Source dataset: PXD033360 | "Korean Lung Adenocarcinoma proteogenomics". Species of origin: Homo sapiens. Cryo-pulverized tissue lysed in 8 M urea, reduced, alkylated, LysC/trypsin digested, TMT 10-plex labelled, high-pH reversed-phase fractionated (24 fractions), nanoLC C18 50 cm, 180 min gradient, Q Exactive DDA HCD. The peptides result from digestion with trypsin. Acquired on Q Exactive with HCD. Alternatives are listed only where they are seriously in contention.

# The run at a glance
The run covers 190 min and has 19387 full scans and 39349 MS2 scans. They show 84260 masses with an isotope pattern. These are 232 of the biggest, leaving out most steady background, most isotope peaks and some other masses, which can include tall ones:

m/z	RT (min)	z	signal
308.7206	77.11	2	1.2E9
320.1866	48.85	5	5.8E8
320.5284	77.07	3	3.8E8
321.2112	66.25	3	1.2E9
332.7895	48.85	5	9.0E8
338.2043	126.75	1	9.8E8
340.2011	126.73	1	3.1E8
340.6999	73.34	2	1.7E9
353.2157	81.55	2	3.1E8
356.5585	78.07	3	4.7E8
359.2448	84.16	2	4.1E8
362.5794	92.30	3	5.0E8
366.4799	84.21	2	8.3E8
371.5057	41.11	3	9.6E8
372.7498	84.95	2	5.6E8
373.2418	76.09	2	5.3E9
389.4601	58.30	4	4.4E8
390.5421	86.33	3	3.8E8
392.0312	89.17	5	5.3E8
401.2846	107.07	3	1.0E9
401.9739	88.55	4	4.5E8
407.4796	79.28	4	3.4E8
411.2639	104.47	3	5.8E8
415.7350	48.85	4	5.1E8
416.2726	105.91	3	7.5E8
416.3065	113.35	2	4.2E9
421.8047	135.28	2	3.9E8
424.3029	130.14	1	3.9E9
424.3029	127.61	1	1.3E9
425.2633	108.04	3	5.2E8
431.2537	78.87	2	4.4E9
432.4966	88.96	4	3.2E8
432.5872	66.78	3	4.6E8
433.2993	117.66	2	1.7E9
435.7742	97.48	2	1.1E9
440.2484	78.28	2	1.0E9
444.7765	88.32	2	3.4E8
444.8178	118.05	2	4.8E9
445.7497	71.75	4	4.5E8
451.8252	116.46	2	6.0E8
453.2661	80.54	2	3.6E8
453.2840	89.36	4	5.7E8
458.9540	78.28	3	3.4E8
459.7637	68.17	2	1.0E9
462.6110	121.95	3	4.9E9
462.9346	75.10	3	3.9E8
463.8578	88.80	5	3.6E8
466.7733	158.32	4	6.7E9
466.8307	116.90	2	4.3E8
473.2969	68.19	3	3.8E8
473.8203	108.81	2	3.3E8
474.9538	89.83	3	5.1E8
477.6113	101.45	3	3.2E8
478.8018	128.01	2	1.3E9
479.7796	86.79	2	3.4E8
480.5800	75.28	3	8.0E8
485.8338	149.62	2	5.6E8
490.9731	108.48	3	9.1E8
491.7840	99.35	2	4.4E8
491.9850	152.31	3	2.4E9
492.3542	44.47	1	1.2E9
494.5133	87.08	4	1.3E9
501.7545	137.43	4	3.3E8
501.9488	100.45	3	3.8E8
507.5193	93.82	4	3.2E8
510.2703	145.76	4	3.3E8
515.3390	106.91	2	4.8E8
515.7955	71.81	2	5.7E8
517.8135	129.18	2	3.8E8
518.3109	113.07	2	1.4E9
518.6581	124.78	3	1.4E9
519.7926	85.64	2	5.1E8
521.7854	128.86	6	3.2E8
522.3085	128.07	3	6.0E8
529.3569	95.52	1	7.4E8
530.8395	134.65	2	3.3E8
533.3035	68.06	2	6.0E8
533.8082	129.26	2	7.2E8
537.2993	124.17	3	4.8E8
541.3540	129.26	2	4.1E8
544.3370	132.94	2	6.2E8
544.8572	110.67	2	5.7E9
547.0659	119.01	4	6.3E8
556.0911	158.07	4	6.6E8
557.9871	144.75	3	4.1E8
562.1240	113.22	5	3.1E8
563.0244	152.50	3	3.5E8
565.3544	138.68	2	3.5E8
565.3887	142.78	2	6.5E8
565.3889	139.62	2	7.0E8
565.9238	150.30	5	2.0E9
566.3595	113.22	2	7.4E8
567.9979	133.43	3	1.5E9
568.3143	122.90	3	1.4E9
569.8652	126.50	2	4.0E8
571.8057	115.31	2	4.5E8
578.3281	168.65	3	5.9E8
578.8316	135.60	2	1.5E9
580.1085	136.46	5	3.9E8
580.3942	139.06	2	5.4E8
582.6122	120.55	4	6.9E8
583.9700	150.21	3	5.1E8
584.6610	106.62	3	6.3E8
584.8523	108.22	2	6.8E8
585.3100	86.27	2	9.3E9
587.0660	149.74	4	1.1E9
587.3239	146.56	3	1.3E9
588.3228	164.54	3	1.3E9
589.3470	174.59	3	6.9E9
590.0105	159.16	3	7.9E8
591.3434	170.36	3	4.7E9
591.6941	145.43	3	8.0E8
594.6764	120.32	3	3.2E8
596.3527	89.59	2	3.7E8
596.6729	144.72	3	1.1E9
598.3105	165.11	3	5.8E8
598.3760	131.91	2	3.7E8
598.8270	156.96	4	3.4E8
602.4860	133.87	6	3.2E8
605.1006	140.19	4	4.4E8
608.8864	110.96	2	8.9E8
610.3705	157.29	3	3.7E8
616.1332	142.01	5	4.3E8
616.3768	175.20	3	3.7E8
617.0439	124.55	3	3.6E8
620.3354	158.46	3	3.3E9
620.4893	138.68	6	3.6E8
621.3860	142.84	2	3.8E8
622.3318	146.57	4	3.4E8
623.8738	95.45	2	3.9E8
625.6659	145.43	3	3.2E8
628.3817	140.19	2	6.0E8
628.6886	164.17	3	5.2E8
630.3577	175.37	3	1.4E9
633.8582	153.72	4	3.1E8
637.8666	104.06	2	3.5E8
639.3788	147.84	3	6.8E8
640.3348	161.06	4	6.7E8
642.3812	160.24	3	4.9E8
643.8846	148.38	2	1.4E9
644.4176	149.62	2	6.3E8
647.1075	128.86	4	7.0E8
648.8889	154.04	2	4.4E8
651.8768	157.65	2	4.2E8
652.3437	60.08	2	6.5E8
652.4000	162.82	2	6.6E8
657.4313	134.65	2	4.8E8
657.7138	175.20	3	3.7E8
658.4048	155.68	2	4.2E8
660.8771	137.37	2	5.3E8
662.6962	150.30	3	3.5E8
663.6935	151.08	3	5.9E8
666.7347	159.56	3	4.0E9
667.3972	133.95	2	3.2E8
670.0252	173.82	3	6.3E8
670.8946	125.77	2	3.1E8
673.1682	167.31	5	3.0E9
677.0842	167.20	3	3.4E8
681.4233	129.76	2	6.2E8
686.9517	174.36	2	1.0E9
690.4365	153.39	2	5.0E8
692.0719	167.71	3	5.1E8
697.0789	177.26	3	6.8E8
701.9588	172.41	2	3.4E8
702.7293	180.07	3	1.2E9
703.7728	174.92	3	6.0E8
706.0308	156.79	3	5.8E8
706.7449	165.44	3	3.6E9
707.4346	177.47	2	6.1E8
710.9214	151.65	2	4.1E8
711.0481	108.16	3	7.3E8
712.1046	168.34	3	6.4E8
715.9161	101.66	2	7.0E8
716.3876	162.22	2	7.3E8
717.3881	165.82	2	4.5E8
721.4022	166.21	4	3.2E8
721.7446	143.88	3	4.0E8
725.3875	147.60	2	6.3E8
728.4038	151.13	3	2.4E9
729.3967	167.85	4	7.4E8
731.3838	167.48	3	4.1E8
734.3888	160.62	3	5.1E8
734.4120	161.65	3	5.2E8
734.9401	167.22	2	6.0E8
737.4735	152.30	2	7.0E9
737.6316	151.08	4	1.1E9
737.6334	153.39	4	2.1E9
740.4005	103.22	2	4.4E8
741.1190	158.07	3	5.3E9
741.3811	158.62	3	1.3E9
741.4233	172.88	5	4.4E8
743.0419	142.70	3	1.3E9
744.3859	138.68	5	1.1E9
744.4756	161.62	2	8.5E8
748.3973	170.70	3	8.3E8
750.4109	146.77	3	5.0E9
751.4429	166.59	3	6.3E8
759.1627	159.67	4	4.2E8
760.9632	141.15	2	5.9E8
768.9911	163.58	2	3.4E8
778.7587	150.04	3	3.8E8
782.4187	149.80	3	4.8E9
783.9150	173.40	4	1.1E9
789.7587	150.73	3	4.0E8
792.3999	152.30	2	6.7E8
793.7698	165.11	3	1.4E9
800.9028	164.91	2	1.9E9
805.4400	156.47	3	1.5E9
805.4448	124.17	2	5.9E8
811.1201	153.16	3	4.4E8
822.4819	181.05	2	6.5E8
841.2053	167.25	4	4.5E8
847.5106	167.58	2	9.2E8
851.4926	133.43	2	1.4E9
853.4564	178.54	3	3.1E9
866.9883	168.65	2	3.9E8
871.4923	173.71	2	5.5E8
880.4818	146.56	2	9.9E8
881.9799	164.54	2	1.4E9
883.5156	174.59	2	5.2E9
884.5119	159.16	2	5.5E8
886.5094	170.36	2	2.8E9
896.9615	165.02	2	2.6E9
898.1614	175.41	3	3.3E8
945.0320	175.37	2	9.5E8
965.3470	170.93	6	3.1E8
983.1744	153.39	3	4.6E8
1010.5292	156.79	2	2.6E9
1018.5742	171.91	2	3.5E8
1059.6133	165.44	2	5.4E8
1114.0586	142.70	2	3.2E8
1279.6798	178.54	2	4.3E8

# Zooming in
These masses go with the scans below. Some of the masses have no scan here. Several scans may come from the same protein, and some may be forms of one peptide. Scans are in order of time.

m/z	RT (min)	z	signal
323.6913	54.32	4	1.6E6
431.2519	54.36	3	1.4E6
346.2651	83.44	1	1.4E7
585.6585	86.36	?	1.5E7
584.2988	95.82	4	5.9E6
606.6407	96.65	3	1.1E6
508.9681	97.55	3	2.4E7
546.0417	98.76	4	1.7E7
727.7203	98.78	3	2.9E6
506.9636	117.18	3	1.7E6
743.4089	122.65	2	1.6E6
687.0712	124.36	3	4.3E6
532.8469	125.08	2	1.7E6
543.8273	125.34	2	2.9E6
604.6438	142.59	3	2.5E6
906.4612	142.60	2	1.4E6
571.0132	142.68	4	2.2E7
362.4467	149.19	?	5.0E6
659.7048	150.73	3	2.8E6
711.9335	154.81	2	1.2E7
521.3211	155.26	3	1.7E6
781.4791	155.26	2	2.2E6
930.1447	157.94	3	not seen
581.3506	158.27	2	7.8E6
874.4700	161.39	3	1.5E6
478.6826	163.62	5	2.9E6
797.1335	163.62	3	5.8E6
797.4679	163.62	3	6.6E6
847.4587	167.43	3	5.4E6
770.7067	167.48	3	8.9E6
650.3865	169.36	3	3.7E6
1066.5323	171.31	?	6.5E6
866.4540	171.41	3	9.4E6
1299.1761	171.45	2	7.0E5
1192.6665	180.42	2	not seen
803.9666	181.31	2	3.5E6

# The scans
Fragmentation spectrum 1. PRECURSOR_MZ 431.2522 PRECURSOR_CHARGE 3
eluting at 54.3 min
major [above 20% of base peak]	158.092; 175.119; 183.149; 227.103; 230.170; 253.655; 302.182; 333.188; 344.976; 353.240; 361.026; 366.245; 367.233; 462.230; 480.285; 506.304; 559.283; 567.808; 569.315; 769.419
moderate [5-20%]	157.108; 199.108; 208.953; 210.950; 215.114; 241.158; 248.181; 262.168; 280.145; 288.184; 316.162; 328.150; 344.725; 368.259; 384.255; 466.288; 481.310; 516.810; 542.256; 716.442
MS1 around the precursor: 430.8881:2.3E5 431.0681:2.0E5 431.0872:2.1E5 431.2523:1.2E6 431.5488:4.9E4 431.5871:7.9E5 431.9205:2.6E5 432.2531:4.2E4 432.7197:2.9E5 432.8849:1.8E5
Annotation:
m/z 175.119: y1 +R
m/z 333.188: y3 +TG
m/z 462.230: y4 +E
m/z 559.283: y5 +P
m/z 280.145: y5 2+
m/z 769.419: y7 +PL
m/z 367.233: b1 +[TMT6plex]-H
m/z 262.168: b2 2+ +R
m/z 480.285: b6 2+
m/z 157.108: y1-H2O
m/z 158.092: y1-NH3
m/z 215.114: y2-NH3
m/z 316.162: y3-NH3
m/z 542.256: y5-NH3
m/z 506.304: b2-NH3
m/z 253.655: b2-NH3 2+
m/z 302.182: b3-NH3 2+
m/z 716.442: b4-NH3
m/z 199.108: int. PE-CO
m/z 227.103: int. PE
m/z 328.150: int. PET
m/z 230.170: intact tag
Potential peptides:
* [TMT6plex]-HRPLPETGR [99%]
Source protein: Type III endosome membrane protein TEMP (C1orf210, Q8IVY1)

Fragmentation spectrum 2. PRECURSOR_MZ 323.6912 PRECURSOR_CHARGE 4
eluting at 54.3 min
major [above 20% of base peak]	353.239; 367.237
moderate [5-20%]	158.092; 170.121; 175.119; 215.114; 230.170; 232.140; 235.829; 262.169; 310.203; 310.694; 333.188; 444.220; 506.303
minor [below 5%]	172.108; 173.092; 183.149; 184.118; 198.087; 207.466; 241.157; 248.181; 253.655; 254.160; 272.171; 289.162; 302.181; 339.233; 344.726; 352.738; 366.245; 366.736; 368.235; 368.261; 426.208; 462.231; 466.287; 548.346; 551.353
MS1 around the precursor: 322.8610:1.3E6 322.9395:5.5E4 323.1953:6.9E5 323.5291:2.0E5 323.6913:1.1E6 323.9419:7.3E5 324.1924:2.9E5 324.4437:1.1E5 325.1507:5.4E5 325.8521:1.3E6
The same neutral mass as scan 1, in a different charge state and at about the same time. The peaks in common include that scan's b2 2+, y1, y3 and y4.
Annotation:
m/z 175.119: y1 +R
m/z 232.140: y2 +G
m/z 333.188: y3 +T
m/z 462.231: y4 +E
m/z 184.118: b1 2+ +[TMT6plex]-H
m/z 262.169: b2 2+ +R
m/z 310.694: b3 2+ +P
m/z 207.466: b3 3+
m/z 367.237: b4 2+ +L
m/z 158.092: y1-NH3
m/z 215.114: y2-NH3
m/z 444.220: y4-H2O
m/z 506.303: b2-NH3
m/z 253.655: b2-NH3 2+
m/z 302.181: b3-NH3 2+
m/z 339.233: a1
m/z 254.160: int. RP
m/z 230.170: intact tag
Potential peptides:
* [TMT6plex]-HRPLPETGR [99%]
Source protein: Type III endosome membrane protein TEMP (C1orf210, Q8IVY1)

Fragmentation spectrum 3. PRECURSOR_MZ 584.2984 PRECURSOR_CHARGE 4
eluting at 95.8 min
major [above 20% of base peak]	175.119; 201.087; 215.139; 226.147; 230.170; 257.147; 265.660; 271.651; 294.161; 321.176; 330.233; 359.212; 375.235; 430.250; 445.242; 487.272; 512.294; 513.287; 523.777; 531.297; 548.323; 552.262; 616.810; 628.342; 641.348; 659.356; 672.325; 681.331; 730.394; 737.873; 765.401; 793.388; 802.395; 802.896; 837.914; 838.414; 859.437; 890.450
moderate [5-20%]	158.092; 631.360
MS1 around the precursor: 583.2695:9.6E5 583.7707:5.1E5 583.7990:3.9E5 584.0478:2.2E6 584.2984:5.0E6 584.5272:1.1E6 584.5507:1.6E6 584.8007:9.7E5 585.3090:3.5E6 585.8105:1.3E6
Annotation:
m/z 175.119: y1 +R
m/z 375.235: y3 +SL
m/z 512.294: y4 +H
m/z 890.450: y7 +SYQ
m/z 523.777: y8 2+ +R
m/z 616.810: y10 2+ +AD
m/z 681.331: y11 2+ +E
m/z 737.873: y12 2+ +I
m/z 802.395: y13 2+ +E
m/z 837.914: y14 2+ +A
m/z 359.212: b1 +[TMT6plex]-E
m/z 430.250: b2 +A
m/z 531.297: b3 +T
m/z 659.356: b4 +Q
m/z 730.394: b5 +A
m/z 859.437: b6 +E
m/z 158.092: y1-NH3
m/z 672.325: y11-H2O 2+
m/z 793.388: y13-H2O 2+
m/z 513.287: b3-H2O
m/z 641.348: b4-H2O
m/z 838.414: b13-H2O 2+
m/z 631.360: a4
m/z 201.087: int. AE
m/z 230.170: intact tag
m/z 802.896: y13 2+ isotope
Potential peptides:
* [TMT6plex]-EATQAEIEADRSYQHSLR isolated at M+1 [99%]
Source protein: Laminin subunit gamma-2 (LAMC2, Q13753)

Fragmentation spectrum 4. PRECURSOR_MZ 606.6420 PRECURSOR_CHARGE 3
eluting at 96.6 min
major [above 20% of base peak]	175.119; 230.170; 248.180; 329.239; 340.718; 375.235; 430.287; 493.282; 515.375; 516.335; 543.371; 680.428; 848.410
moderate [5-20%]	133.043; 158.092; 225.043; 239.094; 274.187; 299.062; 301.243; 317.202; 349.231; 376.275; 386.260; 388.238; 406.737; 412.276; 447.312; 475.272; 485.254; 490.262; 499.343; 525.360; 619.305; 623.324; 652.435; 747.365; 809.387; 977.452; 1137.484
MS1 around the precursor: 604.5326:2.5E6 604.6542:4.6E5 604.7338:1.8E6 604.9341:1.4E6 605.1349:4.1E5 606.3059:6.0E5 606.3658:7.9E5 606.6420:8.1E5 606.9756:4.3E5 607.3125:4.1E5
Annotation:
m/z 175.119: y1 +R
m/z 375.235: y3 +SL
m/z 490.262: y4 +D
m/z 619.305: y5 +E
m/z 747.365: y6 +Q
m/z 848.410: y7 +T
m/z 977.452: y8 +E
m/z 1137.484: y9 +C[Carbamidomethyl]
m/z 329.239: b1 +[TMT6plex]-V
m/z 430.287: b2 +T
m/z 543.371: b3 +L
m/z 680.428: b4 +H
m/z 340.718: b4 2+
m/z 485.254: b6 2+ +C[Carbamidomethyl]E
m/z 158.092: y1-NH3
m/z 412.276: b2-H2O
m/z 525.360: b3-H2O
m/z 301.243: a1
m/z 515.375: a3
m/z 652.435: a4
m/z 133.043: immonium C(cam)
m/z 230.170: intact tag
Potential peptides:
* [TMT6plex]-VTLHC[Carbamidomethyl]ETQEDSLR isolated at M+1 [99%]
Source protein: Fc receptor-like protein 5 (FCRL5, Q96RD9)

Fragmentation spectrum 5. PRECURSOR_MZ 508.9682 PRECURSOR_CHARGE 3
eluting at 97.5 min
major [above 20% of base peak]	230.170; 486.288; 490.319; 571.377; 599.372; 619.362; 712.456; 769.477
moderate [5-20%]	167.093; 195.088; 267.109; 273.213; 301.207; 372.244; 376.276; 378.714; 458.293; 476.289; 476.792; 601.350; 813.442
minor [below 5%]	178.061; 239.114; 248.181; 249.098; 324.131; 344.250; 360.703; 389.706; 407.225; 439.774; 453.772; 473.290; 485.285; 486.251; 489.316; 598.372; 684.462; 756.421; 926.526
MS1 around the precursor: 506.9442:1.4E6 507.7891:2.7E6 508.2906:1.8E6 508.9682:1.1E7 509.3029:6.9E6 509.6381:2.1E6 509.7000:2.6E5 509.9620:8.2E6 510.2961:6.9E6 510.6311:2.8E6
Annotation:
m/z 376.276: y1 +K[TMT6plex]
m/z 490.319: y2 +N
m/z 619.362: y3 +E
m/z 756.421: y4 +H
m/z 378.714: y4 2+
m/z 813.442: y5 +G
m/z 407.225: y5 2+
m/z 926.526: y6 +L
m/z 301.207: b1 +[TMT6plex]-A
m/z 372.244: b2 +A
m/z 486.288: b3 +N
m/z 599.372: b4 +I
m/z 712.456: b5 +L
m/z 769.477: b6 +G
m/z 453.772: b7 2+ +H
m/z 473.290: y2-NH3
m/z 601.350: y3-H2O
m/z 273.213: a1
m/z 344.250: a2
m/z 458.293: a3
m/z 571.377: a4
m/z 684.462: a5
m/z 167.093: int. GH-CO
m/z 195.088: int. GH
m/z 239.114: int. HE-CO
m/z 249.098: int. HE-H2O
m/z 267.109: int. HE
m/z 324.131: int. GHE
m/z 230.170: intact tag
Potential peptides:
* [TMT6plex]-AANILGHENK[TMT6plex] [99%]
Source protein: Isovaleryl-CoA dehydrogenase, mitochondrial (IVD, P26440)

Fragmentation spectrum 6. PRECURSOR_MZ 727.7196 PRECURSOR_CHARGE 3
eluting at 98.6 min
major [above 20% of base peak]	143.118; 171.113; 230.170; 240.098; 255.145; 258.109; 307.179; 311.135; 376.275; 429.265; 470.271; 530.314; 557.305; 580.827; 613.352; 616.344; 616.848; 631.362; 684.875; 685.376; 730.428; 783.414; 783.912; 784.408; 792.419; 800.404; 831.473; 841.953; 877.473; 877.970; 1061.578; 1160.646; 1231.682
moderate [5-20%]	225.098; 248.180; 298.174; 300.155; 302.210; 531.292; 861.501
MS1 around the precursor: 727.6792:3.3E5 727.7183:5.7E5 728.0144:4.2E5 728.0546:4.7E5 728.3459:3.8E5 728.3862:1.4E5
Annotation:
m/z 376.275: y1 +K[TMT6plex]
m/z 302.210: y3 2+ +AR
m/z 861.501: y5 +EE
m/z 1061.578: y7 +AE
m/z 531.292: y7 2+
m/z 1160.646: y8 +V
m/z 580.827: y8 2+
m/z 1231.682: y9 +A
m/z 616.344: y9 2+
m/z 684.875: y10 2+ +H
m/z 792.419: y12 2+ +QS
m/z 841.953: y13 2+ +V
m/z 877.473: y14 2+ +A
m/z 171.113: b2 +GI
m/z 300.155: b3 +E
m/z 783.414: y12-H2O 2+
m/z 783.912: y12-NH3 2+
m/z 143.118: a2
m/z 225.098: int. SH
m/z 240.098: int. EQ-H2O
m/z 258.109: int. EQ
m/z 230.170: intact tag
m/z 616.848: y9 2+ isotope
m/z 685.376: y10 2+ isotope
m/z 784.408: y12-NH3 2+ isotope
m/z 877.970: y14 2+ isotope
Potential peptides:
* GIEQAVQSHAVAEEEARK[TMT6plex] [99%]
Source protein: MICOS complex subunit MIC60 (IMMT, Q16891)

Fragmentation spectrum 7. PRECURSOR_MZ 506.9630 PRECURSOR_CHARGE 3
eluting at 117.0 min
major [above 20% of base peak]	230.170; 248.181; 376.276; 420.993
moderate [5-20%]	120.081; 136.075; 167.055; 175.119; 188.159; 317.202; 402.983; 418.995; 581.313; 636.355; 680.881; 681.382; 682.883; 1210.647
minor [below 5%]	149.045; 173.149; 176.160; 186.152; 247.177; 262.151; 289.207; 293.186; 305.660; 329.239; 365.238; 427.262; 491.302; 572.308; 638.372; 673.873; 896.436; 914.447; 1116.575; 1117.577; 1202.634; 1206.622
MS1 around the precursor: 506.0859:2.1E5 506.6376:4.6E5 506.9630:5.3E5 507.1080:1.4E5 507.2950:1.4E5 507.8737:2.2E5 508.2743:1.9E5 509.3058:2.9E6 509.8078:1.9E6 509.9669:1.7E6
Annotation: none
Potential peptides: not identified

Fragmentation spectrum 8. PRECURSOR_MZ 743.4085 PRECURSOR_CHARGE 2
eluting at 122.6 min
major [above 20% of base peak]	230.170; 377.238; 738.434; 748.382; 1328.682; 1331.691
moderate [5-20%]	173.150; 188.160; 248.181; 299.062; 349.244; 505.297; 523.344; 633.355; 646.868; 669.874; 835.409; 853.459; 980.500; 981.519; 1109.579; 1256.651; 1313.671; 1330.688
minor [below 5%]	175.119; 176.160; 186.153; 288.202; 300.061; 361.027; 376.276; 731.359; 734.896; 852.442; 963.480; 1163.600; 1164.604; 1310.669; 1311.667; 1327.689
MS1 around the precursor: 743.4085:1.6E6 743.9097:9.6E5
Annotation:
m/z 523.344: y2 +K[TMT6plex]F
m/z 738.434: y4 +SQ
m/z 853.459: y5 +D
m/z 981.519: y6 +Q
m/z 1109.579: y7 +Q
m/z 377.238: b1 +[TMT6plex]-F
m/z 505.297: b2 +Q
m/z 633.355: b3 +Q
m/z 748.382: b4 +D
m/z 835.409: b5 +S
m/z 963.480: b6 +Q
m/z 731.359: b4-NH3
m/z 349.244: a1
m/z 734.896: prec-NH3 2+
m/z 230.170: intact tag
Potential peptides:
* [TMT6plex]-FQQDSQK[TMT6plex]F [99%]
Source protein: Arf-GAP with coiled-coil, ANK repeat and PH domain-containing protein 2 (ACAP2, Q15057)

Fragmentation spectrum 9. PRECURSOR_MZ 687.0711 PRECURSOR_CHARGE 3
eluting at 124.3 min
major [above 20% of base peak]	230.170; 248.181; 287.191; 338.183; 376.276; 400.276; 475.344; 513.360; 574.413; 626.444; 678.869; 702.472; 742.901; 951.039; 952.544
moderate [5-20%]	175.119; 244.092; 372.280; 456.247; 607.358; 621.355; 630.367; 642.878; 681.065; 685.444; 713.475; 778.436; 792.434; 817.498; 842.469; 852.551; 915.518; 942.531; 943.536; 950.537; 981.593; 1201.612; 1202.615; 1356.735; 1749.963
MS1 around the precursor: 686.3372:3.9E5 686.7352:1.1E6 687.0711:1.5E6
Annotation:
m/z 376.276: y1 +K[TMT6plex]
m/z 475.344: y2 +V
m/z 574.413: y3 +V
m/z 702.472: y4 +Q
m/z 817.498: y5 +D
m/z 287.191: b1 +[TMT6plex]-G
m/z 400.276: b2 +L
m/z 513.360: b3 +L
m/z 626.444: b4 +L
m/z 713.475: b5 +S
m/z 621.355: b9 2+
m/z 1356.735: b10 +D
m/z 678.869: b10 2+
m/z 742.901: b11 2+ +Q
m/z 792.434: b12 2+ +V
m/z 685.444: y4-NH3
m/z 852.551: b6-NH3
m/z 981.593: b7-NH3
m/z 372.280: a2
m/z 681.065: prec-NH3 3+
m/z 244.092: int. EN
m/z 230.170: intact tag
Potential peptides:
* [TMT6plex]-GLLLSRENEDQVVK[TMT6plex] isolated at M+1 [99%]
Source protein: 2-hydroxyacyl-CoA lyase 2 (ILVBL, A1L0T0)

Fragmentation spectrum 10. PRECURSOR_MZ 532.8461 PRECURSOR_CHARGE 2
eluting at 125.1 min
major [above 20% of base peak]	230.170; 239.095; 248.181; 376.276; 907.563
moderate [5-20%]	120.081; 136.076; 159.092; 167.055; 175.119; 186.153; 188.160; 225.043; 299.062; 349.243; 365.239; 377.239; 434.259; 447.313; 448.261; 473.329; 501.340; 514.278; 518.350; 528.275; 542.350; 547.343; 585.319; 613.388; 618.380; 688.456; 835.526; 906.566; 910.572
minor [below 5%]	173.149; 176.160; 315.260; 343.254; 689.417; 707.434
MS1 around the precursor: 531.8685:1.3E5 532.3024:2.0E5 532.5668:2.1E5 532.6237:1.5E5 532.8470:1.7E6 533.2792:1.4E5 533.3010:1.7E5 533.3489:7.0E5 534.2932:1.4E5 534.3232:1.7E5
Annotation: none
Potential peptides: unassigned

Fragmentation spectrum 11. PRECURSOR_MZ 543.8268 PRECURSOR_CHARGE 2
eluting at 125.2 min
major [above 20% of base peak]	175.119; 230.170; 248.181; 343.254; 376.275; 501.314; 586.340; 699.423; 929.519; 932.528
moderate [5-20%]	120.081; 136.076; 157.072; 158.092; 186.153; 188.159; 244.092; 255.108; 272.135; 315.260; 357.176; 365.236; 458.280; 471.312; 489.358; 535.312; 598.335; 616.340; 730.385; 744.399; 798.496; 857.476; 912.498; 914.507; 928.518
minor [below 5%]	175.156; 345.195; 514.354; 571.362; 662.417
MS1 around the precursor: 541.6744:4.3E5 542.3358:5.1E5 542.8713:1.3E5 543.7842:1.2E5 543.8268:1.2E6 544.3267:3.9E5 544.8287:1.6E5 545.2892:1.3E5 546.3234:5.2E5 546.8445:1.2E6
Annotation:
m/z 175.119: y1 +R
m/z 501.314: y4 +LVN
m/z 616.340: y5 +D
m/z 744.399: y6 +Q
m/z 343.254: b1 +[TMT6plex]-L
m/z 471.312: b2 +Q
m/z 586.340: b3 +D
m/z 699.423: b4 +L
m/z 798.496: b5 +V
m/z 158.092: y1-NH3
m/z 272.135: y2-NH3
m/z 598.335: y5-H2O
m/z 315.260: a1
m/z 535.312: prec-NH3 2+
m/z 244.092: int. QD
m/z 357.176: int. QDL
m/z 230.170: intact tag
Potential peptides:
* [TMT6plex]-LQDLVNR [99%]
Source protein: Retinoblastoma-binding protein 5 (RBBP5, Q15291)

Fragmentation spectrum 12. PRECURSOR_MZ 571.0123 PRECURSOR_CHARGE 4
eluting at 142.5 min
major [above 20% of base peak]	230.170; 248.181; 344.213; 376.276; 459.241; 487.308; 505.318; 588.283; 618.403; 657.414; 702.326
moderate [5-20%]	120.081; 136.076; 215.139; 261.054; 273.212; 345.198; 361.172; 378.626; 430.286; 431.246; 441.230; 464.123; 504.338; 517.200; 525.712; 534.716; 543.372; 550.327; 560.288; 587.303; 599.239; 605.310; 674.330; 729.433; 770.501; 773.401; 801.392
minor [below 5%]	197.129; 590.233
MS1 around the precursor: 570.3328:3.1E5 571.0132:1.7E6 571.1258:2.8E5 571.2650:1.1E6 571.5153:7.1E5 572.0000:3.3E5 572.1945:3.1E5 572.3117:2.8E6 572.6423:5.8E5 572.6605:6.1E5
Annotation: none
Potential peptides: no reliable match

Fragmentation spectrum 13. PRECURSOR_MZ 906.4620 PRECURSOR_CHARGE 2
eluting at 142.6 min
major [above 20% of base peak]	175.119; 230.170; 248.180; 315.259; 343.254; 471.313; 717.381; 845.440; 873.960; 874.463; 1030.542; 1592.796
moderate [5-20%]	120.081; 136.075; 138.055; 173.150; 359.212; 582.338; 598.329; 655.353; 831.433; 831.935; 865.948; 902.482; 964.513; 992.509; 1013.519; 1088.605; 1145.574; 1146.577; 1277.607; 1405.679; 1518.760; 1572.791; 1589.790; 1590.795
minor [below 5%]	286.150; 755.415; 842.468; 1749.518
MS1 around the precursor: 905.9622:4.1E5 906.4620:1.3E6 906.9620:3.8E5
Annotation:
m/z 175.119: y1 +R
m/z 343.254: b1 +[TMT6plex]-I
m/z 471.313: b2 +Q
m/z 717.381: b4 +MD
m/z 845.440: b5 +Q
m/z 992.509: b6 +F
m/z 286.150: y2-NH3
m/z 655.353: y5-NH3
m/z 755.415: y6-CH4SO
m/z 902.482: y7-CH4SO
m/z 1030.542: y8-CH4SO
m/z 1145.574: y9-CH4SO
m/z 315.259: a1
m/z 964.513: a6
m/z 873.960: prec-CH4SO 2+
m/z 120.081: immonium F
m/z 230.170: intact tag
m/z 874.463: prec-CH4SO 2+ isotope
m/z 1146.577: y9-CH4SO isotope
Potential peptides:
* [TMT6plex]-IQMDQFM[Oxidation]QQLQR isolated at M+1 [99%]
Source protein: Laminin subunit gamma-2 (LAMC2, Q13753)

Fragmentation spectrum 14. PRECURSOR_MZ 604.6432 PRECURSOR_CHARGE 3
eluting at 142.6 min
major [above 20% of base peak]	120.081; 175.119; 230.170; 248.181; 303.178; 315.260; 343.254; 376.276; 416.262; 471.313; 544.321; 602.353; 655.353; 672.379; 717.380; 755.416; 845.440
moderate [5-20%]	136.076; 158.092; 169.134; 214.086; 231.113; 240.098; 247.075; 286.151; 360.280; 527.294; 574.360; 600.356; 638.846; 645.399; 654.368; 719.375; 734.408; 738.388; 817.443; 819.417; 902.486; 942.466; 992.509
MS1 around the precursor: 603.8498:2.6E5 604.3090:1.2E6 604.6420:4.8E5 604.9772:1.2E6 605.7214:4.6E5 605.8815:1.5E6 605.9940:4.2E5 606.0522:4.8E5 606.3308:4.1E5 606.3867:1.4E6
Annotation:
m/z 175.119: y1 +R
m/z 303.178: y2 +Q
m/z 416.262: y3 +L
m/z 544.321: y4 +Q
m/z 672.379: y5 +Q
m/z 819.417: y6 +M[Oxidation]
m/z 343.254: b1 +[TMT6plex]-I
m/z 471.313: b2 +Q
m/z 602.353: b3 +M
m/z 717.380: b4 +D
m/z 845.440: b5 +Q
m/z 992.509: b6 +F
m/z 158.092: y1-NH3
m/z 286.151: y2-NH3
m/z 527.294: y4-NH3
m/z 655.353: y5-NH3
m/z 755.416: y6-CH4SO
m/z 902.486: y7-CH4SO
m/z 315.260: a1
m/z 574.360: a3
m/z 817.443: a5
m/z 247.075: int. MD
m/z 120.081: immonium F
m/z 230.170: intact tag
Potential peptides:
* [TMT6plex]-IQMDQFM[Oxidation]QQLQR isolated at M+1 [99%]
Source protein: Laminin subunit gamma-2 (LAMC2, Q13753)

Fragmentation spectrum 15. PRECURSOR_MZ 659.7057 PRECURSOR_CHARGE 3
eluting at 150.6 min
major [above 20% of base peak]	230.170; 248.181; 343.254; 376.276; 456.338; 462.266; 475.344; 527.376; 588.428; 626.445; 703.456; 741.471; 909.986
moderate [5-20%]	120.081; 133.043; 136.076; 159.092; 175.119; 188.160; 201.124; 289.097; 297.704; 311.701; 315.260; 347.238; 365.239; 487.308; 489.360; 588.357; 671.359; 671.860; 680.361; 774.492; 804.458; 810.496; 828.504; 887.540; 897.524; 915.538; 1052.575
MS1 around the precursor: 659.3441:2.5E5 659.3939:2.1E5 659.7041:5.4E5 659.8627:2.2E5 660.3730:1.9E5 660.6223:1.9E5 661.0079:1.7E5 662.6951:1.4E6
Annotation:
m/z 376.276: y1 +K[TMT6plex]
m/z 475.344: y2 +V
m/z 588.428: y3 +L
m/z 703.456: y4 +D
m/z 774.492: y5 +A
m/z 343.254: b1 +[TMT6plex]-I
m/z 456.338: b2 +L
m/z 527.376: b3 +A
m/z 626.445: b4 +V
m/z 741.471: b5 +D
m/z 828.504: b6 +S
m/z 915.538: b7 +S
m/z 810.496: b6-H2O
m/z 897.524: b7-H2O
m/z 315.260: a1
m/z 887.540: a7
m/z 289.097: int. C[Carbamidomethyl]Q
m/z 133.043: immonium C(cam)
m/z 230.170: intact tag
Potential peptides:
* [TMT6plex]-ILAVDSSC[Carbamidomethyl]QADLVK[TMT6plex] [99%]
Source protein: Regulatory-associated protein of mTOR (RPTOR, Q8N122)

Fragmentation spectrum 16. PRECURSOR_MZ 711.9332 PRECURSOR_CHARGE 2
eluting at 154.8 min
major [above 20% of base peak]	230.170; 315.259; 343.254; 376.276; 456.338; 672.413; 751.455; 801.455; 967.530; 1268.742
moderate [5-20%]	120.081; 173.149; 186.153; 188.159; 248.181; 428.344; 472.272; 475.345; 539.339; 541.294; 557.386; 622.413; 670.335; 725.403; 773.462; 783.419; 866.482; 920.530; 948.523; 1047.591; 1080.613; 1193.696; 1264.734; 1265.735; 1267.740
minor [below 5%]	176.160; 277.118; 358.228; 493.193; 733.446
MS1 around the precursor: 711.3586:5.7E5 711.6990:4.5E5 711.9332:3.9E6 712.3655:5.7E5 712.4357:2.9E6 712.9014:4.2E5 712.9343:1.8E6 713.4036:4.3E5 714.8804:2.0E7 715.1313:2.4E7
Annotation:
m/z 376.276: y1 +K[TMT6plex]
m/z 475.345: y2 +V
m/z 622.413: y3 +F
m/z 751.455: y4 +E
m/z 866.482: y5 +D
m/z 967.530: y6 +T
m/z 1080.613: y7 +I
m/z 343.254: b1 +[TMT6plex]-L
m/z 456.338: b2 +I
m/z 557.386: b3 +T
m/z 672.413: b4 +D
m/z 801.455: b5 +E
m/z 948.523: b6 +F
m/z 1047.591: b7 +V
m/z 733.446: y4-H2O
m/z 315.259: a1
m/z 428.344: a2
m/z 773.462: a5
m/z 920.530: a6
m/z 277.118: int. EF
m/z 493.193: int. TDEF
m/z 120.081: immonium F
m/z 230.170: intact tag
Potential peptides:
* [TMT6plex]-LITDEFVK[TMT6plex] [99%]
Source protein: Melanoma-associated antigen D2 (MAGED2, Q9UNF1) (or a close relative)

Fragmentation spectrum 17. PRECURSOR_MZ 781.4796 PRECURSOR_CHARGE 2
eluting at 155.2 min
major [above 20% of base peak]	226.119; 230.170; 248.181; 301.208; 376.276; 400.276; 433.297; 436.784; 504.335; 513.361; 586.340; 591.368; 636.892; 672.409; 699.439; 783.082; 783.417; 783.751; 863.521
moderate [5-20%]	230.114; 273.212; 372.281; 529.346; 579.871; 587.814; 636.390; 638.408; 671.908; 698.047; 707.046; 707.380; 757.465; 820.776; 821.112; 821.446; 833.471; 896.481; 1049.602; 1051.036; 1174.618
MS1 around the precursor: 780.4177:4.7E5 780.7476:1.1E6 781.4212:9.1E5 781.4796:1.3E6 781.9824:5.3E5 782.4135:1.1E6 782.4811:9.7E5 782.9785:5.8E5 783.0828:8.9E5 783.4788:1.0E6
Annotation:
m/z 376.276: y1 +K[TMT6plex]
m/z 638.408: y3 +YV
m/z 863.521: y5 +PQ
m/z 1049.602: y6 +W
m/z 301.208: b1 +[TMT6plex]-A
m/z 400.276: b2 +V
m/z 513.361: b3 +I
m/z 699.439: b4 +W
m/z 273.212: a1
m/z 372.281: a2
m/z 230.170: intact tag
Potential peptides:
* [TMT6plex]-AVIWPQYVK[TMT6plex] [99%]
Source protein: Growth hormone-inducible transmembrane protein (GHITM, Q9H3K2)

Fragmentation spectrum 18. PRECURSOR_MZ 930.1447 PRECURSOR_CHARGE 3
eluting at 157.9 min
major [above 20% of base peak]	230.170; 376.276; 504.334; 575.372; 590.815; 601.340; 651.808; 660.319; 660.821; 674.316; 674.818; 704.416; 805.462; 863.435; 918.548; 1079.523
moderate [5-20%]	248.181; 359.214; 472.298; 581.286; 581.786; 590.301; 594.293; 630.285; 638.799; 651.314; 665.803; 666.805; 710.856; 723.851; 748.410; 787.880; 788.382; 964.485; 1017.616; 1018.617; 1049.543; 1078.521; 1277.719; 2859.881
Annotation:
m/z 376.276: y1 +K[TMT6plex]
m/z 504.334: y2 +Q
m/z 575.372: y3 +A
m/z 704.416: y4 +E
m/z 805.462: y5 +T
m/z 918.548: y6 +I
m/z 1017.616: y7 +V
m/z 359.214: b1 +[TMT6plex]-E
m/z 472.298: b2 +L
m/z 601.340: b3 +E
m/z 748.410: b4 +F
m/z 863.435: b5 +D
m/z 964.485: b6 +T
m/z 1078.521: b7 +N
m/z 230.170: intact tag
m/z 1018.617: y7 isotope
m/z 1079.523: b7 isotope
Potential peptides:
* [TMT6plex]-ELEFDTNMDAVQM[Oxidation]VITEAQK[TMT6plex] isolated at M+2 [45%]
* [TMT6plex]-ELEFDTNM[Oxidation]DAVQMVITEAQK[TMT6plex] isolated at M+2 [45%]
Source protein: Laminin subunit gamma-2 (LAMC2, Q13753)

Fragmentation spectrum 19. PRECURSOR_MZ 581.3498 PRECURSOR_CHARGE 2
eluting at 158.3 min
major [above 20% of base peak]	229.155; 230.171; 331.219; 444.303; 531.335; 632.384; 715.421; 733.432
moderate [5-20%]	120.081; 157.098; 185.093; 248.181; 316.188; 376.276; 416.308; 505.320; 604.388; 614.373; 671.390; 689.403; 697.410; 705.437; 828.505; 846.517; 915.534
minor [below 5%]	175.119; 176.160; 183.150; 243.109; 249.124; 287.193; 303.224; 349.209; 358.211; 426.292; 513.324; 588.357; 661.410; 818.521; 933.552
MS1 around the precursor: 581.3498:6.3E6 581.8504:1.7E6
Annotation:
m/z 229.155: y2 +PL
m/z 316.188: y3 +S
m/z 331.219: b1 +[TMT6plex]-T
m/z 444.303: b2 +I
m/z 531.335: b3 +S
m/z 632.384: b4 +T
m/z 733.432: b5 +T
m/z 846.517: b6 +I
m/z 933.552: b7 +S
m/z 426.292: b2-H2O
m/z 513.324: b3-H2O
m/z 614.373: b4-H2O
m/z 715.421: b5-H2O
m/z 828.505: b6-H2O
m/z 915.534: b7-H2O
m/z 303.224: a1
m/z 416.308: a2
m/z 604.388: a4
m/z 705.437: a5
m/z 818.521: a6
m/z 157.098: int. SP-CO
m/z 185.093: int. SP
m/z 230.171: intact tag
Potential peptides:
* [TMT6plex]-TISTTISPL [99%]
Source protein: Arachidonate 5-lipoxygenase-activating protein (ALOX5AP, P20292)

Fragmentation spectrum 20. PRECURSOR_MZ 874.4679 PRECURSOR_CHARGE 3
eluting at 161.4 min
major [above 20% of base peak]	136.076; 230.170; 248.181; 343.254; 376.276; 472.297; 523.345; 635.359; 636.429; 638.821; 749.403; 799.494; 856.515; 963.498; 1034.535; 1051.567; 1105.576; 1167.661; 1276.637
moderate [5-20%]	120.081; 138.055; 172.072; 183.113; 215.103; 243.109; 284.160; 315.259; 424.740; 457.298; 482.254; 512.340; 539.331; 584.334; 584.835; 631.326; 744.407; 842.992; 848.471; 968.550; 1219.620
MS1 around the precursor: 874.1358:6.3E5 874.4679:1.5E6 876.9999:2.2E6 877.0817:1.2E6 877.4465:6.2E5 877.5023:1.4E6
Annotation:
m/z 376.276: y1 +K[TMT6plex]
m/z 523.345: y2 +F
m/z 636.429: y3 +L
m/z 799.494: y4 +Y
m/z 856.515: y5 +G
m/z 343.254: b1 +[TMT6plex]-L
m/z 472.297: b2 +E
m/z 635.359: b3 +Y
m/z 749.403: b4 +N
m/z 848.471: b5 +V
m/z 963.498: b6 +D
m/z 1034.535: b7 +A
m/z 1105.576: b8 +A
m/z 1219.620: b9 +N
m/z 1276.637: b10 +G
m/z 1167.661: y8-CH4SO
m/z 315.259: a1
m/z 172.072: int. NG
m/z 215.103: int. VD
m/z 243.109: int. ANG
m/z 120.081: immonium F
m/z 136.076: immonium Y
m/z 230.170: intact tag
Potential peptides:
* [TMT6plex]-LEYNVDAANGIVM[Oxidation]EGYLFK[TMT6plex] isolated at M+1 [99%]
Source protein: Arf-GAP with coiled-coil, ANK repeat and PH domain-containing protein 2 (ACAP2, Q15057)

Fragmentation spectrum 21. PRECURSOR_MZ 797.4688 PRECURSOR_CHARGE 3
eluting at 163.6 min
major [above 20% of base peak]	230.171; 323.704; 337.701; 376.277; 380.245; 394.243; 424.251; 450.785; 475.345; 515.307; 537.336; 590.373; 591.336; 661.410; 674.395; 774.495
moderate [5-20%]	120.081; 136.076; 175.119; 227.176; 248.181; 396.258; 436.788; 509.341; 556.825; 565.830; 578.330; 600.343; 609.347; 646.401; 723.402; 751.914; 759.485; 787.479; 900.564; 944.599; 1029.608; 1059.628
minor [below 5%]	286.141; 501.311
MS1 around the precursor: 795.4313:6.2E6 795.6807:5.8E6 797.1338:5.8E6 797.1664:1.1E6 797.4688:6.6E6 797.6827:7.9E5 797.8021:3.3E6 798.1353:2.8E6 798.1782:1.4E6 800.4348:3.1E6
Annotation:
m/z 376.277: y1 +K[TMT6plex]
m/z 475.345: y2 +V
m/z 590.373: y3 +D
m/z 661.410: y4 +A
m/z 774.495: y5 +L
m/z 944.599: y7 +GI
m/z 1059.628: y8 +D
m/z 424.251: b2 +[TMT6plex]-GH
m/z 537.336: b3 +L
m/z 674.395: b4 +H
m/z 337.701: b4 2+
m/z 787.479: b5 +L
m/z 394.243: b5 2+
m/z 900.564: b6 +L
m/z 450.785: b6 2+
m/z 1029.608: b7 +E
m/z 515.307: b7 2+
m/z 565.830: b8 2+ +T
m/z 609.347: b9 2+ +S
m/z 723.402: b11 2+ +ID
m/z 751.914: b12 2+ +G
m/z 556.825: b8-H2O 2+
m/z 600.343: b9-H2O 2+
m/z 396.258: a2
m/z 509.341: a3
m/z 646.401: a4
m/z 759.485: a5
m/z 227.176: int. LL
m/z 286.141: int. IDG
m/z 230.171: intact tag
Potential peptides:
* [TMT6plex]-GHLHLLETSIDGILADVK[TMT6plex] isolated at M+1 [99%]
Source protein: Laminin subunit gamma-2 (LAMC2, Q13753)

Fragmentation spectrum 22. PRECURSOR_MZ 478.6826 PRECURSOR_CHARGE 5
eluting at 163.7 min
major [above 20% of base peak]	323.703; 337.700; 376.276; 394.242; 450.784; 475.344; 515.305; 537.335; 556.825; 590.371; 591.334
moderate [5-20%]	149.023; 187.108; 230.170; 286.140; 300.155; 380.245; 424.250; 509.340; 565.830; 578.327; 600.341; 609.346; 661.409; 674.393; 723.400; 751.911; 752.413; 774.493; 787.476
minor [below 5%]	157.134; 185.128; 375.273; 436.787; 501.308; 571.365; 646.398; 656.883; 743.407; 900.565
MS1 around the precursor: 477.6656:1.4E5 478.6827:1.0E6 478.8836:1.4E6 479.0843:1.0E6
Annotation:
m/z 376.276: y1 +K[TMT6plex]
m/z 475.344: y2 +V
m/z 590.371: y3 +D
m/z 661.409: y4 +A
m/z 774.493: y5 +L
m/z 424.250: b2 +[TMT6plex]-GH
m/z 537.335: b3 +L
m/z 674.393: b4 +H
m/z 337.700: b4 2+
m/z 787.476: b5 +L
m/z 394.242: b5 2+
m/z 900.565: b6 +L
m/z 450.784: b6 2+
m/z 515.305: b7 2+ +E
m/z 565.830: b8 2+ +T
m/z 609.346: b9 2+ +S
m/z 723.400: b11 2+ +ID
m/z 751.911: b12 2+ +G
m/z 556.825: b8-H2O 2+
m/z 600.341: b9-H2O 2+
m/z 656.883: b10-H2O 2+
m/z 509.340: a3
m/z 646.398: a4
m/z 157.134: int. LA-CO
m/z 185.128: int. LA
m/z 286.140: int. IDG
m/z 300.155: int. LAD
m/z 230.170: intact tag
m/z 752.413: b12 2+ isotope
Potential peptides:
* [TMT6plex]-GHLHLLETSIDGILADVK[TMT6plex] [99%]
Source protein: Laminin subunit gamma-2 (LAMC2, Q13753)

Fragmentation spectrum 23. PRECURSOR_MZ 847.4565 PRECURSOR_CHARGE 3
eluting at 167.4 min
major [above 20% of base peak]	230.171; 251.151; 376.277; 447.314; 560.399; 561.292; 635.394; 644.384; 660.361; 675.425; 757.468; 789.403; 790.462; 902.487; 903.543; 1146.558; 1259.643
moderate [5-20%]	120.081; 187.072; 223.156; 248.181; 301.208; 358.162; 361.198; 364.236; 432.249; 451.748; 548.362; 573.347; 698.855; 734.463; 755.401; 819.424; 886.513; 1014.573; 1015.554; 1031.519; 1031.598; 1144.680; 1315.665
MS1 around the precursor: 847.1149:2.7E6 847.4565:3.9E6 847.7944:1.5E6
Annotation:
m/z 376.277: y1 +K[TMT6plex]
m/z 447.314: y2 +A
m/z 560.399: y3 +I
m/z 675.425: y4 +D
m/z 903.543: y6 +ID
m/z 1031.598: y7 +Q
m/z 1144.680: y8 +L
m/z 301.208: b1 +[TMT6plex]-A
m/z 432.249: b2 +M
m/z 561.292: b3 +E
m/z 660.361: b4 +V
m/z 789.403: b5 +E
m/z 902.487: b6 +I
m/z 1146.558: b8 +ED
m/z 1259.643: b9 +L
m/z 698.855: b10 2+ +H
m/z 755.401: b11 2+ +L
m/z 819.424: b12 2+ +Q
m/z 886.513: y6-NH3
m/z 1014.573: y7-NH3
m/z 223.156: int. LH-CO
m/z 251.151: int. LH
m/z 358.162: int. EVE
m/z 364.236: int. LHL
m/z 230.171: intact tag
Potential peptides:
* [TMT6plex]-AMEVEIEDLHLQIDDIAK[TMT6plex] [90%]
Source protein: Unconventional myosin-XVIIIa (MYO18A, Q92614)

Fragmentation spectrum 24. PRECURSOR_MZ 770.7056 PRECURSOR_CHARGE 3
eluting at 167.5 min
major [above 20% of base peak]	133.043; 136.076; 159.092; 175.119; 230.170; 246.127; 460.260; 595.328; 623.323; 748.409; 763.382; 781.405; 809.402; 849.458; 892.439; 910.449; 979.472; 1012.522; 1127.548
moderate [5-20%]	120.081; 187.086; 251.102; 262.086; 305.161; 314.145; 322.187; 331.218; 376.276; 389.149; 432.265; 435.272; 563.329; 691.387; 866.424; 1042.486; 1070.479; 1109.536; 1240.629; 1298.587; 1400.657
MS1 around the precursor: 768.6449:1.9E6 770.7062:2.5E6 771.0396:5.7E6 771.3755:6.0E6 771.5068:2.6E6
Annotation:
m/z 175.119: y1 +R
m/z 322.187: y2 +F
m/z 435.272: y3 +L
m/z 563.329: y4 +Q
m/z 691.387: y5 +Q
m/z 748.409: y6 +G
m/z 849.458: y7 +T
m/z 1012.522: y8 +Y
m/z 1127.548: y9 +D
m/z 1240.629: y10 +I
m/z 1400.657: y11 +C[Carbamidomethyl]
m/z 331.218: b1 +[TMT6plex]-T
m/z 460.260: b2 +E
m/z 623.323: b3 +Y
m/z 809.402: b4 +W
m/z 910.449: b5 +T
m/z 1070.479: b6 +C[Carbamidomethyl]
m/z 1298.587: b8 +ID
m/z 305.161: y2-NH3
m/z 1109.536: y9-H2O
m/z 892.439: b5-H2O
m/z 432.265: a2
m/z 595.328: a3
m/z 781.405: a4
m/z 1042.486: a6
m/z 262.086: int. TC[Carbamidomethyl]
m/z 314.145: int. GQQ
m/z 389.149: int. C[Carbamidomethyl]ID
m/z 120.081: immonium F
m/z 133.043: immonium C(cam)
m/z 136.076: immonium Y
m/z 159.092: immonium W
m/z 230.170: intact tag
Potential peptides:
* [TMT6plex]-TEYWTC[Carbamidomethyl]IDYTGQQLFR [99%]
Source protein: NADH dehydrogenase [ubiquinone] 1 alpha subcomplex subunit 8 (NDUFA8, P51970)

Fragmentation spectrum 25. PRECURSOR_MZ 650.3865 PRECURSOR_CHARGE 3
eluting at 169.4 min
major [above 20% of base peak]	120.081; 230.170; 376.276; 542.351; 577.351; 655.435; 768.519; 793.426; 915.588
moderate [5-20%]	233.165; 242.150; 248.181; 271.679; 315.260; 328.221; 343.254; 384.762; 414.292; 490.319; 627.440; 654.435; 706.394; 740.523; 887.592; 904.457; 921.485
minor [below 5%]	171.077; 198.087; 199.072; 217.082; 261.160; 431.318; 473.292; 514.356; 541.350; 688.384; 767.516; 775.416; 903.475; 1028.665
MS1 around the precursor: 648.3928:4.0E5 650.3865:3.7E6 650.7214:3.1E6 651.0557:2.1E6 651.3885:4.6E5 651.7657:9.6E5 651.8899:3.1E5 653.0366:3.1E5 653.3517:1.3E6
Annotation:
m/z 376.276: y1 +K[TMT6plex]
m/z 490.319: y2 +N
m/z 577.351: y3 +S
m/z 706.394: y4 +E
m/z 793.426: y5 +S
m/z 921.485: y6 +Q
m/z 343.254: b1 +[TMT6plex]-I
m/z 414.292: b2 +A
m/z 542.351: b3 +Q
m/z 655.435: b4 +L
m/z 768.519: b5 +L
m/z 915.588: b6 +F
m/z 1028.665: b7 +L
m/z 473.292: y2-NH3
m/z 688.384: y4-H2O
m/z 775.416: y5-H2O
m/z 903.475: y6-H2O
m/z 904.457: y6-NH3
m/z 315.260: a1
m/z 514.356: a3
m/z 627.440: a4
m/z 740.523: a5
m/z 887.592: a6
m/z 199.072: int. SE-H2O
m/z 217.082: int. SE
m/z 233.165: int. LF-CO
m/z 242.150: int. QL
m/z 261.160: int. LF
m/z 120.081: immonium F
m/z 230.170: intact tag
Potential peptides:
* [TMT6plex]-IAQLLFLQSESNK[TMT6plex] [99%]
Source protein: ATP-dependent Clp protease proteolytic subunit, mitochondrial (CLPP, Q16740)

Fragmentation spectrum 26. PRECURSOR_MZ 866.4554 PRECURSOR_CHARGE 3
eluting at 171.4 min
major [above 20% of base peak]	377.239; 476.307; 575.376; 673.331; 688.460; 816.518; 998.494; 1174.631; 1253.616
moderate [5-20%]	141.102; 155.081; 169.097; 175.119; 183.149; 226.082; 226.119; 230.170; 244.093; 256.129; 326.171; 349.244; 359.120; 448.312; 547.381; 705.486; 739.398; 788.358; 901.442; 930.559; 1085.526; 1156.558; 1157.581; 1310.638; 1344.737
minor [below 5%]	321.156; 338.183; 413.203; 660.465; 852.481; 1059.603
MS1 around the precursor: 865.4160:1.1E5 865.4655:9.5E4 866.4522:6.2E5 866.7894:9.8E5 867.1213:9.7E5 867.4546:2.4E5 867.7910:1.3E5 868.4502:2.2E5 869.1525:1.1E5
Annotation:
m/z 175.119: y1 +R
m/z 338.183: y2 +Y
m/z 673.331: y5 +STF
m/z 788.358: y6 +D
m/z 901.442: y7 +L
m/z 998.494: y8 +P
m/z 1085.526: y9 +S
m/z 1156.558: y10 +A
m/z 1253.616: y11 +P
m/z 1310.638: y12 +G
m/z 377.239: b1 +[TMT6plex]-F
m/z 476.307: b2 +V
m/z 575.376: b3 +V
m/z 688.460: b4 +I
m/z 816.518: b5 +Q
m/z 930.559: b6 +N
m/z 1059.603: b7 +E
m/z 1174.631: b8 +D
m/z 1344.737: b10 +LG
m/z 321.156: y2-NH3
m/z 349.244: a1
m/z 448.312: a2
m/z 547.381: a3
m/z 660.465: a4
m/z 141.102: int. PA-CO
m/z 155.081: int. GP
m/z 169.097: int. PA
m/z 226.082: int. NE-H2O
m/z 226.119: int. GPA
m/z 244.093: int. NE
m/z 256.129: int. PAS
m/z 326.171: int. PLD
m/z 359.120: int. NED
m/z 413.203: int. SPLD
m/z 230.170: intact tag
Potential peptides:
* [TMT6plex]-FVVIQNEDLGPASPLDSTFYR [99%]
Source protein: Receptor tyrosine-protein kinase erbB-2 (ERBB2, P04626)

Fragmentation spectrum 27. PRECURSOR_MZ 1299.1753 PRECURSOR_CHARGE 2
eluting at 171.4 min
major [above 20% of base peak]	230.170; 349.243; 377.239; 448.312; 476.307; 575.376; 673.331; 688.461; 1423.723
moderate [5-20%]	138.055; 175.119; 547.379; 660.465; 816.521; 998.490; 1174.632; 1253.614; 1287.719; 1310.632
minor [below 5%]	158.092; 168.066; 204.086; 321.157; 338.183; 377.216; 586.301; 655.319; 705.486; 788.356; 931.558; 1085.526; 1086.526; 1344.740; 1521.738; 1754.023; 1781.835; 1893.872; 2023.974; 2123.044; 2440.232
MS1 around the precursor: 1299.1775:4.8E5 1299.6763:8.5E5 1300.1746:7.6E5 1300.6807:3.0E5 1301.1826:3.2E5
Same neutral mass as scan 26, in a different charge state and at about the same time. Shared peaks include that scan's y1, y2, y5, y6, y8, y9, y11 and y12.
Annotation:
m/z 175.119: y1 +R
m/z 338.183: y2 +Y
m/z 586.301: y4 +TF
m/z 673.331: y5 +S
m/z 788.356: y6 +D
m/z 998.490: y8 +PL
m/z 1085.526: y9 +S
m/z 1253.614: y11 +PA
m/z 1310.632: y12 +G
m/z 1423.723: y13 +L
m/z 1781.835: y16 +NED
m/z 377.239: b1 +[TMT6plex]-F
m/z 476.307: b2 +V
m/z 575.376: b3 +V
m/z 688.461: b4 +I
m/z 816.521: b5 +Q
m/z 1174.632: b8 +NED
m/z 1287.719: b9 +L
m/z 1344.740: b10 +G
m/z 158.092: y1-NH3
m/z 321.157: y2-NH3
m/z 655.319: y5-H2O
m/z 349.243: a1
m/z 448.312: a2
m/z 547.379: a3
m/z 660.465: a4
m/z 230.170: intact tag
m/z 1086.526: y9 isotope
Potential peptides:
* [TMT6plex]-FVVIQNEDLGPASPLDSTFYR [99%]
Source protein: Receptor tyrosine-protein kinase erbB-2 (ERBB2, P04626)

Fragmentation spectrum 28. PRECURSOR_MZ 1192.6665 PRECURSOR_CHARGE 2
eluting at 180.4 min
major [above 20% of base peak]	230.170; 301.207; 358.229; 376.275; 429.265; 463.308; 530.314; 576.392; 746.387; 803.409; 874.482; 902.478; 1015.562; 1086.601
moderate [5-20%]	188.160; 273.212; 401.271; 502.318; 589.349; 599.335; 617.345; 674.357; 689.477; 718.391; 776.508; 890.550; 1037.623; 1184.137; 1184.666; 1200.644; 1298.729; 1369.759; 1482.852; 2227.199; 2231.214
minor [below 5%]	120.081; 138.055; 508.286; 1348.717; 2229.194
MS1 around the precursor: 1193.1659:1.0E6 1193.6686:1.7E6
Annotation:
m/z 376.275: y1 +K[TMT6plex]
m/z 463.308: y2 +S
m/z 576.392: y3 +L
m/z 689.477: y4 +L
m/z 776.508: y5 +S
m/z 890.550: y6 +N
m/z 1037.623: y7 +F
m/z 1298.729: y9 +NF
m/z 1369.759: y10 +A
m/z 1482.852: y11 +L
m/z 301.207: b1 +[TMT6plex]-A
m/z 358.229: b2 +G
m/z 429.265: b3 +A
m/z 530.314: b4 +T
m/z 617.345: b5 +S
m/z 746.387: b6 +E
m/z 803.409: b7 +G
m/z 902.478: b8 +V
m/z 1015.562: b9 +L
m/z 1086.601: b10 +A
m/z 1200.644: b11 +N
m/z 599.335: b5-H2O
m/z 273.212: a1
m/z 401.271: a3
m/z 502.318: a4
m/z 589.349: a5
m/z 718.391: a6
m/z 874.482: a8
m/z 120.081: immonium F
m/z 230.170: intact tag
Potential peptides:
* [TMT6plex]-AGATSEGVLANFFNSLLSK[TMT6plex] [99%]
Source protein: Cytoplasmic dynein 1 light intermediate chain 1 (DYNC1LI1, Q9Y6G9)

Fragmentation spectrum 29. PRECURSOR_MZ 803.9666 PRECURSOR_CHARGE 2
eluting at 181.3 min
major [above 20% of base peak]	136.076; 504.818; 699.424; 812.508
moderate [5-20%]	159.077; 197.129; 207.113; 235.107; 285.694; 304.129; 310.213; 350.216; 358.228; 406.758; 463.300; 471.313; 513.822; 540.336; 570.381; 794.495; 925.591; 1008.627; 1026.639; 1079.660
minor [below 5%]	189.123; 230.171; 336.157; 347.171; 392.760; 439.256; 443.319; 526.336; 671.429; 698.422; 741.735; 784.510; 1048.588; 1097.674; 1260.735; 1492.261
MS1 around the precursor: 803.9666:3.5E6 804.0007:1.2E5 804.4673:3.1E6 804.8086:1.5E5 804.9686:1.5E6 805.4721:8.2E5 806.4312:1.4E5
Annotation:
m/z 189.123: y2 +AV
m/z 358.228: b1 +[TMT6plex]-Q
m/z 471.313: b2 +I
m/z 570.381: b3 +V
m/z 699.424: b4 +E
m/z 812.508: b5 +I
m/z 925.591: b6 +L
m/z 1026.639: b7 +T
m/z 1097.674: b8 +A
m/z 1260.735: b9 +Y
m/z 794.495: b5-H2O
m/z 1008.627: b7-H2O
m/z 1079.660: b8-H2O
m/z 443.319: a2
m/z 671.429: a4
m/z 784.510: a5
m/z 159.077: int. AS
m/z 207.113: int. AY-CO
m/z 235.107: int. AY
m/z 336.157: int. TAY
m/z 136.076: immonium Y
m/z 230.171: intact tag
Potential peptides:
* [TMT6plex]-QIVEILTAYASAV [99%]
Source protein: MICOS complex subunit MIC60 (IMMT, Q16891)

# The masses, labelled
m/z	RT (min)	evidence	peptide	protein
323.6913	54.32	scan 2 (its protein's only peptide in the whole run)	[TMT6plex]-HRPLPETGR	C1orf210 (rests on one peptide)
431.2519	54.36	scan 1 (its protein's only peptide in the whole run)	[TMT6plex]-HRPLPETGR	C1orf210 (rests on one peptide)
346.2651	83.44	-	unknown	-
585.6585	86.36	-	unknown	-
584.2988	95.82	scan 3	[TMT6plex]-EATQAEIEADRSYQHSLR isolated at M+1	LAMC2
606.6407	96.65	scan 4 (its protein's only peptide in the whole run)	[TMT6plex]-VTLHC[Carbamidomethyl]ETQEDSLR isolated at M+1	FCRL5 (rests on one peptide)
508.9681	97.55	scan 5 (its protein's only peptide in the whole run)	[TMT6plex]-AANILGHENK[TMT6plex]	IVD (rests on one peptide)
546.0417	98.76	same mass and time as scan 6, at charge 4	GIEQAVQSHAVAEEEARK[TMT6plex]	IMMT
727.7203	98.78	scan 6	GIEQAVQSHAVAEEEARK[TMT6plex]	IMMT
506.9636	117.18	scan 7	unknown	-
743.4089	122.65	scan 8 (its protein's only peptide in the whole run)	[TMT6plex]-FQQDSQK[TMT6plex]F	ACAP2 (rests on one peptide)
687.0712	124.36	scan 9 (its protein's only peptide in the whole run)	[TMT6plex]-GLLLSRENEDQVVK[TMT6plex] isolated at M+1	ILVBL (rests on one peptide)
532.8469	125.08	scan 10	unknown	-
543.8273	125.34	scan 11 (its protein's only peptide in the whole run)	[TMT6plex]-LQDLVNR	RBBP5 (rests on one peptide)
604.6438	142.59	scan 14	[TMT6plex]-IQMDQFM[Oxidation]QQLQR isolated at M+1	LAMC2
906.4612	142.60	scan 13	[TMT6plex]-IQMDQFM[Oxidation]QQLQR isolated at M+1	LAMC2
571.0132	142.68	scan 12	unknown	-
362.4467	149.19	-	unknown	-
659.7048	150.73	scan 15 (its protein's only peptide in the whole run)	[TMT6plex]-ILAVDSSC[Carbamidomethyl]QADLVK[TMT6plex]	RPTOR (rests on one peptide)
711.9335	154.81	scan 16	[TMT6plex]-LITDEFVK[TMT6plex]	MAGED2 (or a close relative)
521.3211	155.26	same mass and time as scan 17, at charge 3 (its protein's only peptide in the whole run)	[TMT6plex]-AVIWPQYVK[TMT6plex]	GHITM (rests on one peptide)
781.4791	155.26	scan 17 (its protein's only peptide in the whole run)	[TMT6plex]-AVIWPQYVK[TMT6plex]	GHITM (rests on one peptide)
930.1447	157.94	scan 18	[TMT6plex]-ELEFDTNMDAVQM[Oxidation]VITEAQK[TMT6plex] isolated at M+2 (site uncertain)	LAMC2
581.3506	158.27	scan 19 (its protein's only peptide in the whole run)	[TMT6plex]-TISTTISPL	ALOX5AP (rests on one peptide)
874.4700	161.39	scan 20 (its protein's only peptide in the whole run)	[TMT6plex]-LEYNVDAANGIVM[Oxidation]EGYLFK[TMT6plex] isolated at M+1	ACAP2 (rests on one peptide)
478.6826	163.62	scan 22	[TMT6plex]-GHLHLLETSIDGILADVK[TMT6plex]	LAMC2
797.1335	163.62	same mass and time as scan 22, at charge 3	[TMT6plex]-GHLHLLETSIDGILADVK[TMT6plex]	LAMC2
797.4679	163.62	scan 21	[TMT6plex]-GHLHLLETSIDGILADVK[TMT6plex] isolated at M+1	LAMC2
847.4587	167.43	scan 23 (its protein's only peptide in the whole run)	[TMT6plex]-AMEVEIEDLHLQIDDIAK[TMT6plex]	MYO18A (rests on one peptide)
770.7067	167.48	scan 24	[TMT6plex]-TEYWTC[Carbamidomethyl]IDYTGQQLFR	NDUFA8
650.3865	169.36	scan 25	[TMT6plex]-IAQLLFLQSESNK[TMT6plex]	CLPP
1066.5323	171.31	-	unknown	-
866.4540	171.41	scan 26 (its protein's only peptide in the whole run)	[TMT6plex]-FVVIQNEDLGPASPLDSTFYR	ERBB2 (rests on one peptide)
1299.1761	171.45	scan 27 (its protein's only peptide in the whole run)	[TMT6plex]-FVVIQNEDLGPASPLDSTFYR	ERBB2 (rests on one peptide)
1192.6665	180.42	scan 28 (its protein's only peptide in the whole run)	[TMT6plex]-AGATSEGVLANFFNSLLSK[TMT6plex]	DYNC1LI1 (rests on one peptide)
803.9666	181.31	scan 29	[TMT6plex]-QIVEILTAYASAV	IMMT

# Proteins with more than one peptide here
- Scans 3, 13, 14, 18, 21 and 22: 4 peptides of Laminin subunit gamma-2 (LAMC2, Q13753). These scans cover residues 618-629, 833-850, 1064-1083 and 1154-1171 of its 1193 residues.
- Scans 6 and 29: 2 peptides of MICOS complex subunit MIC60 (IMMT, Q16891). These scans cover residues 548-565 and 736-748 of its 758 residues.
- Scans 8 and 20: 2 peptides of Arf-GAP with coiled-coil, ANK repeat and PH domain-containing protein 2 (ACAP2, Q15057). These scans cover residues 257-275 and 771-778 of its 778 residues.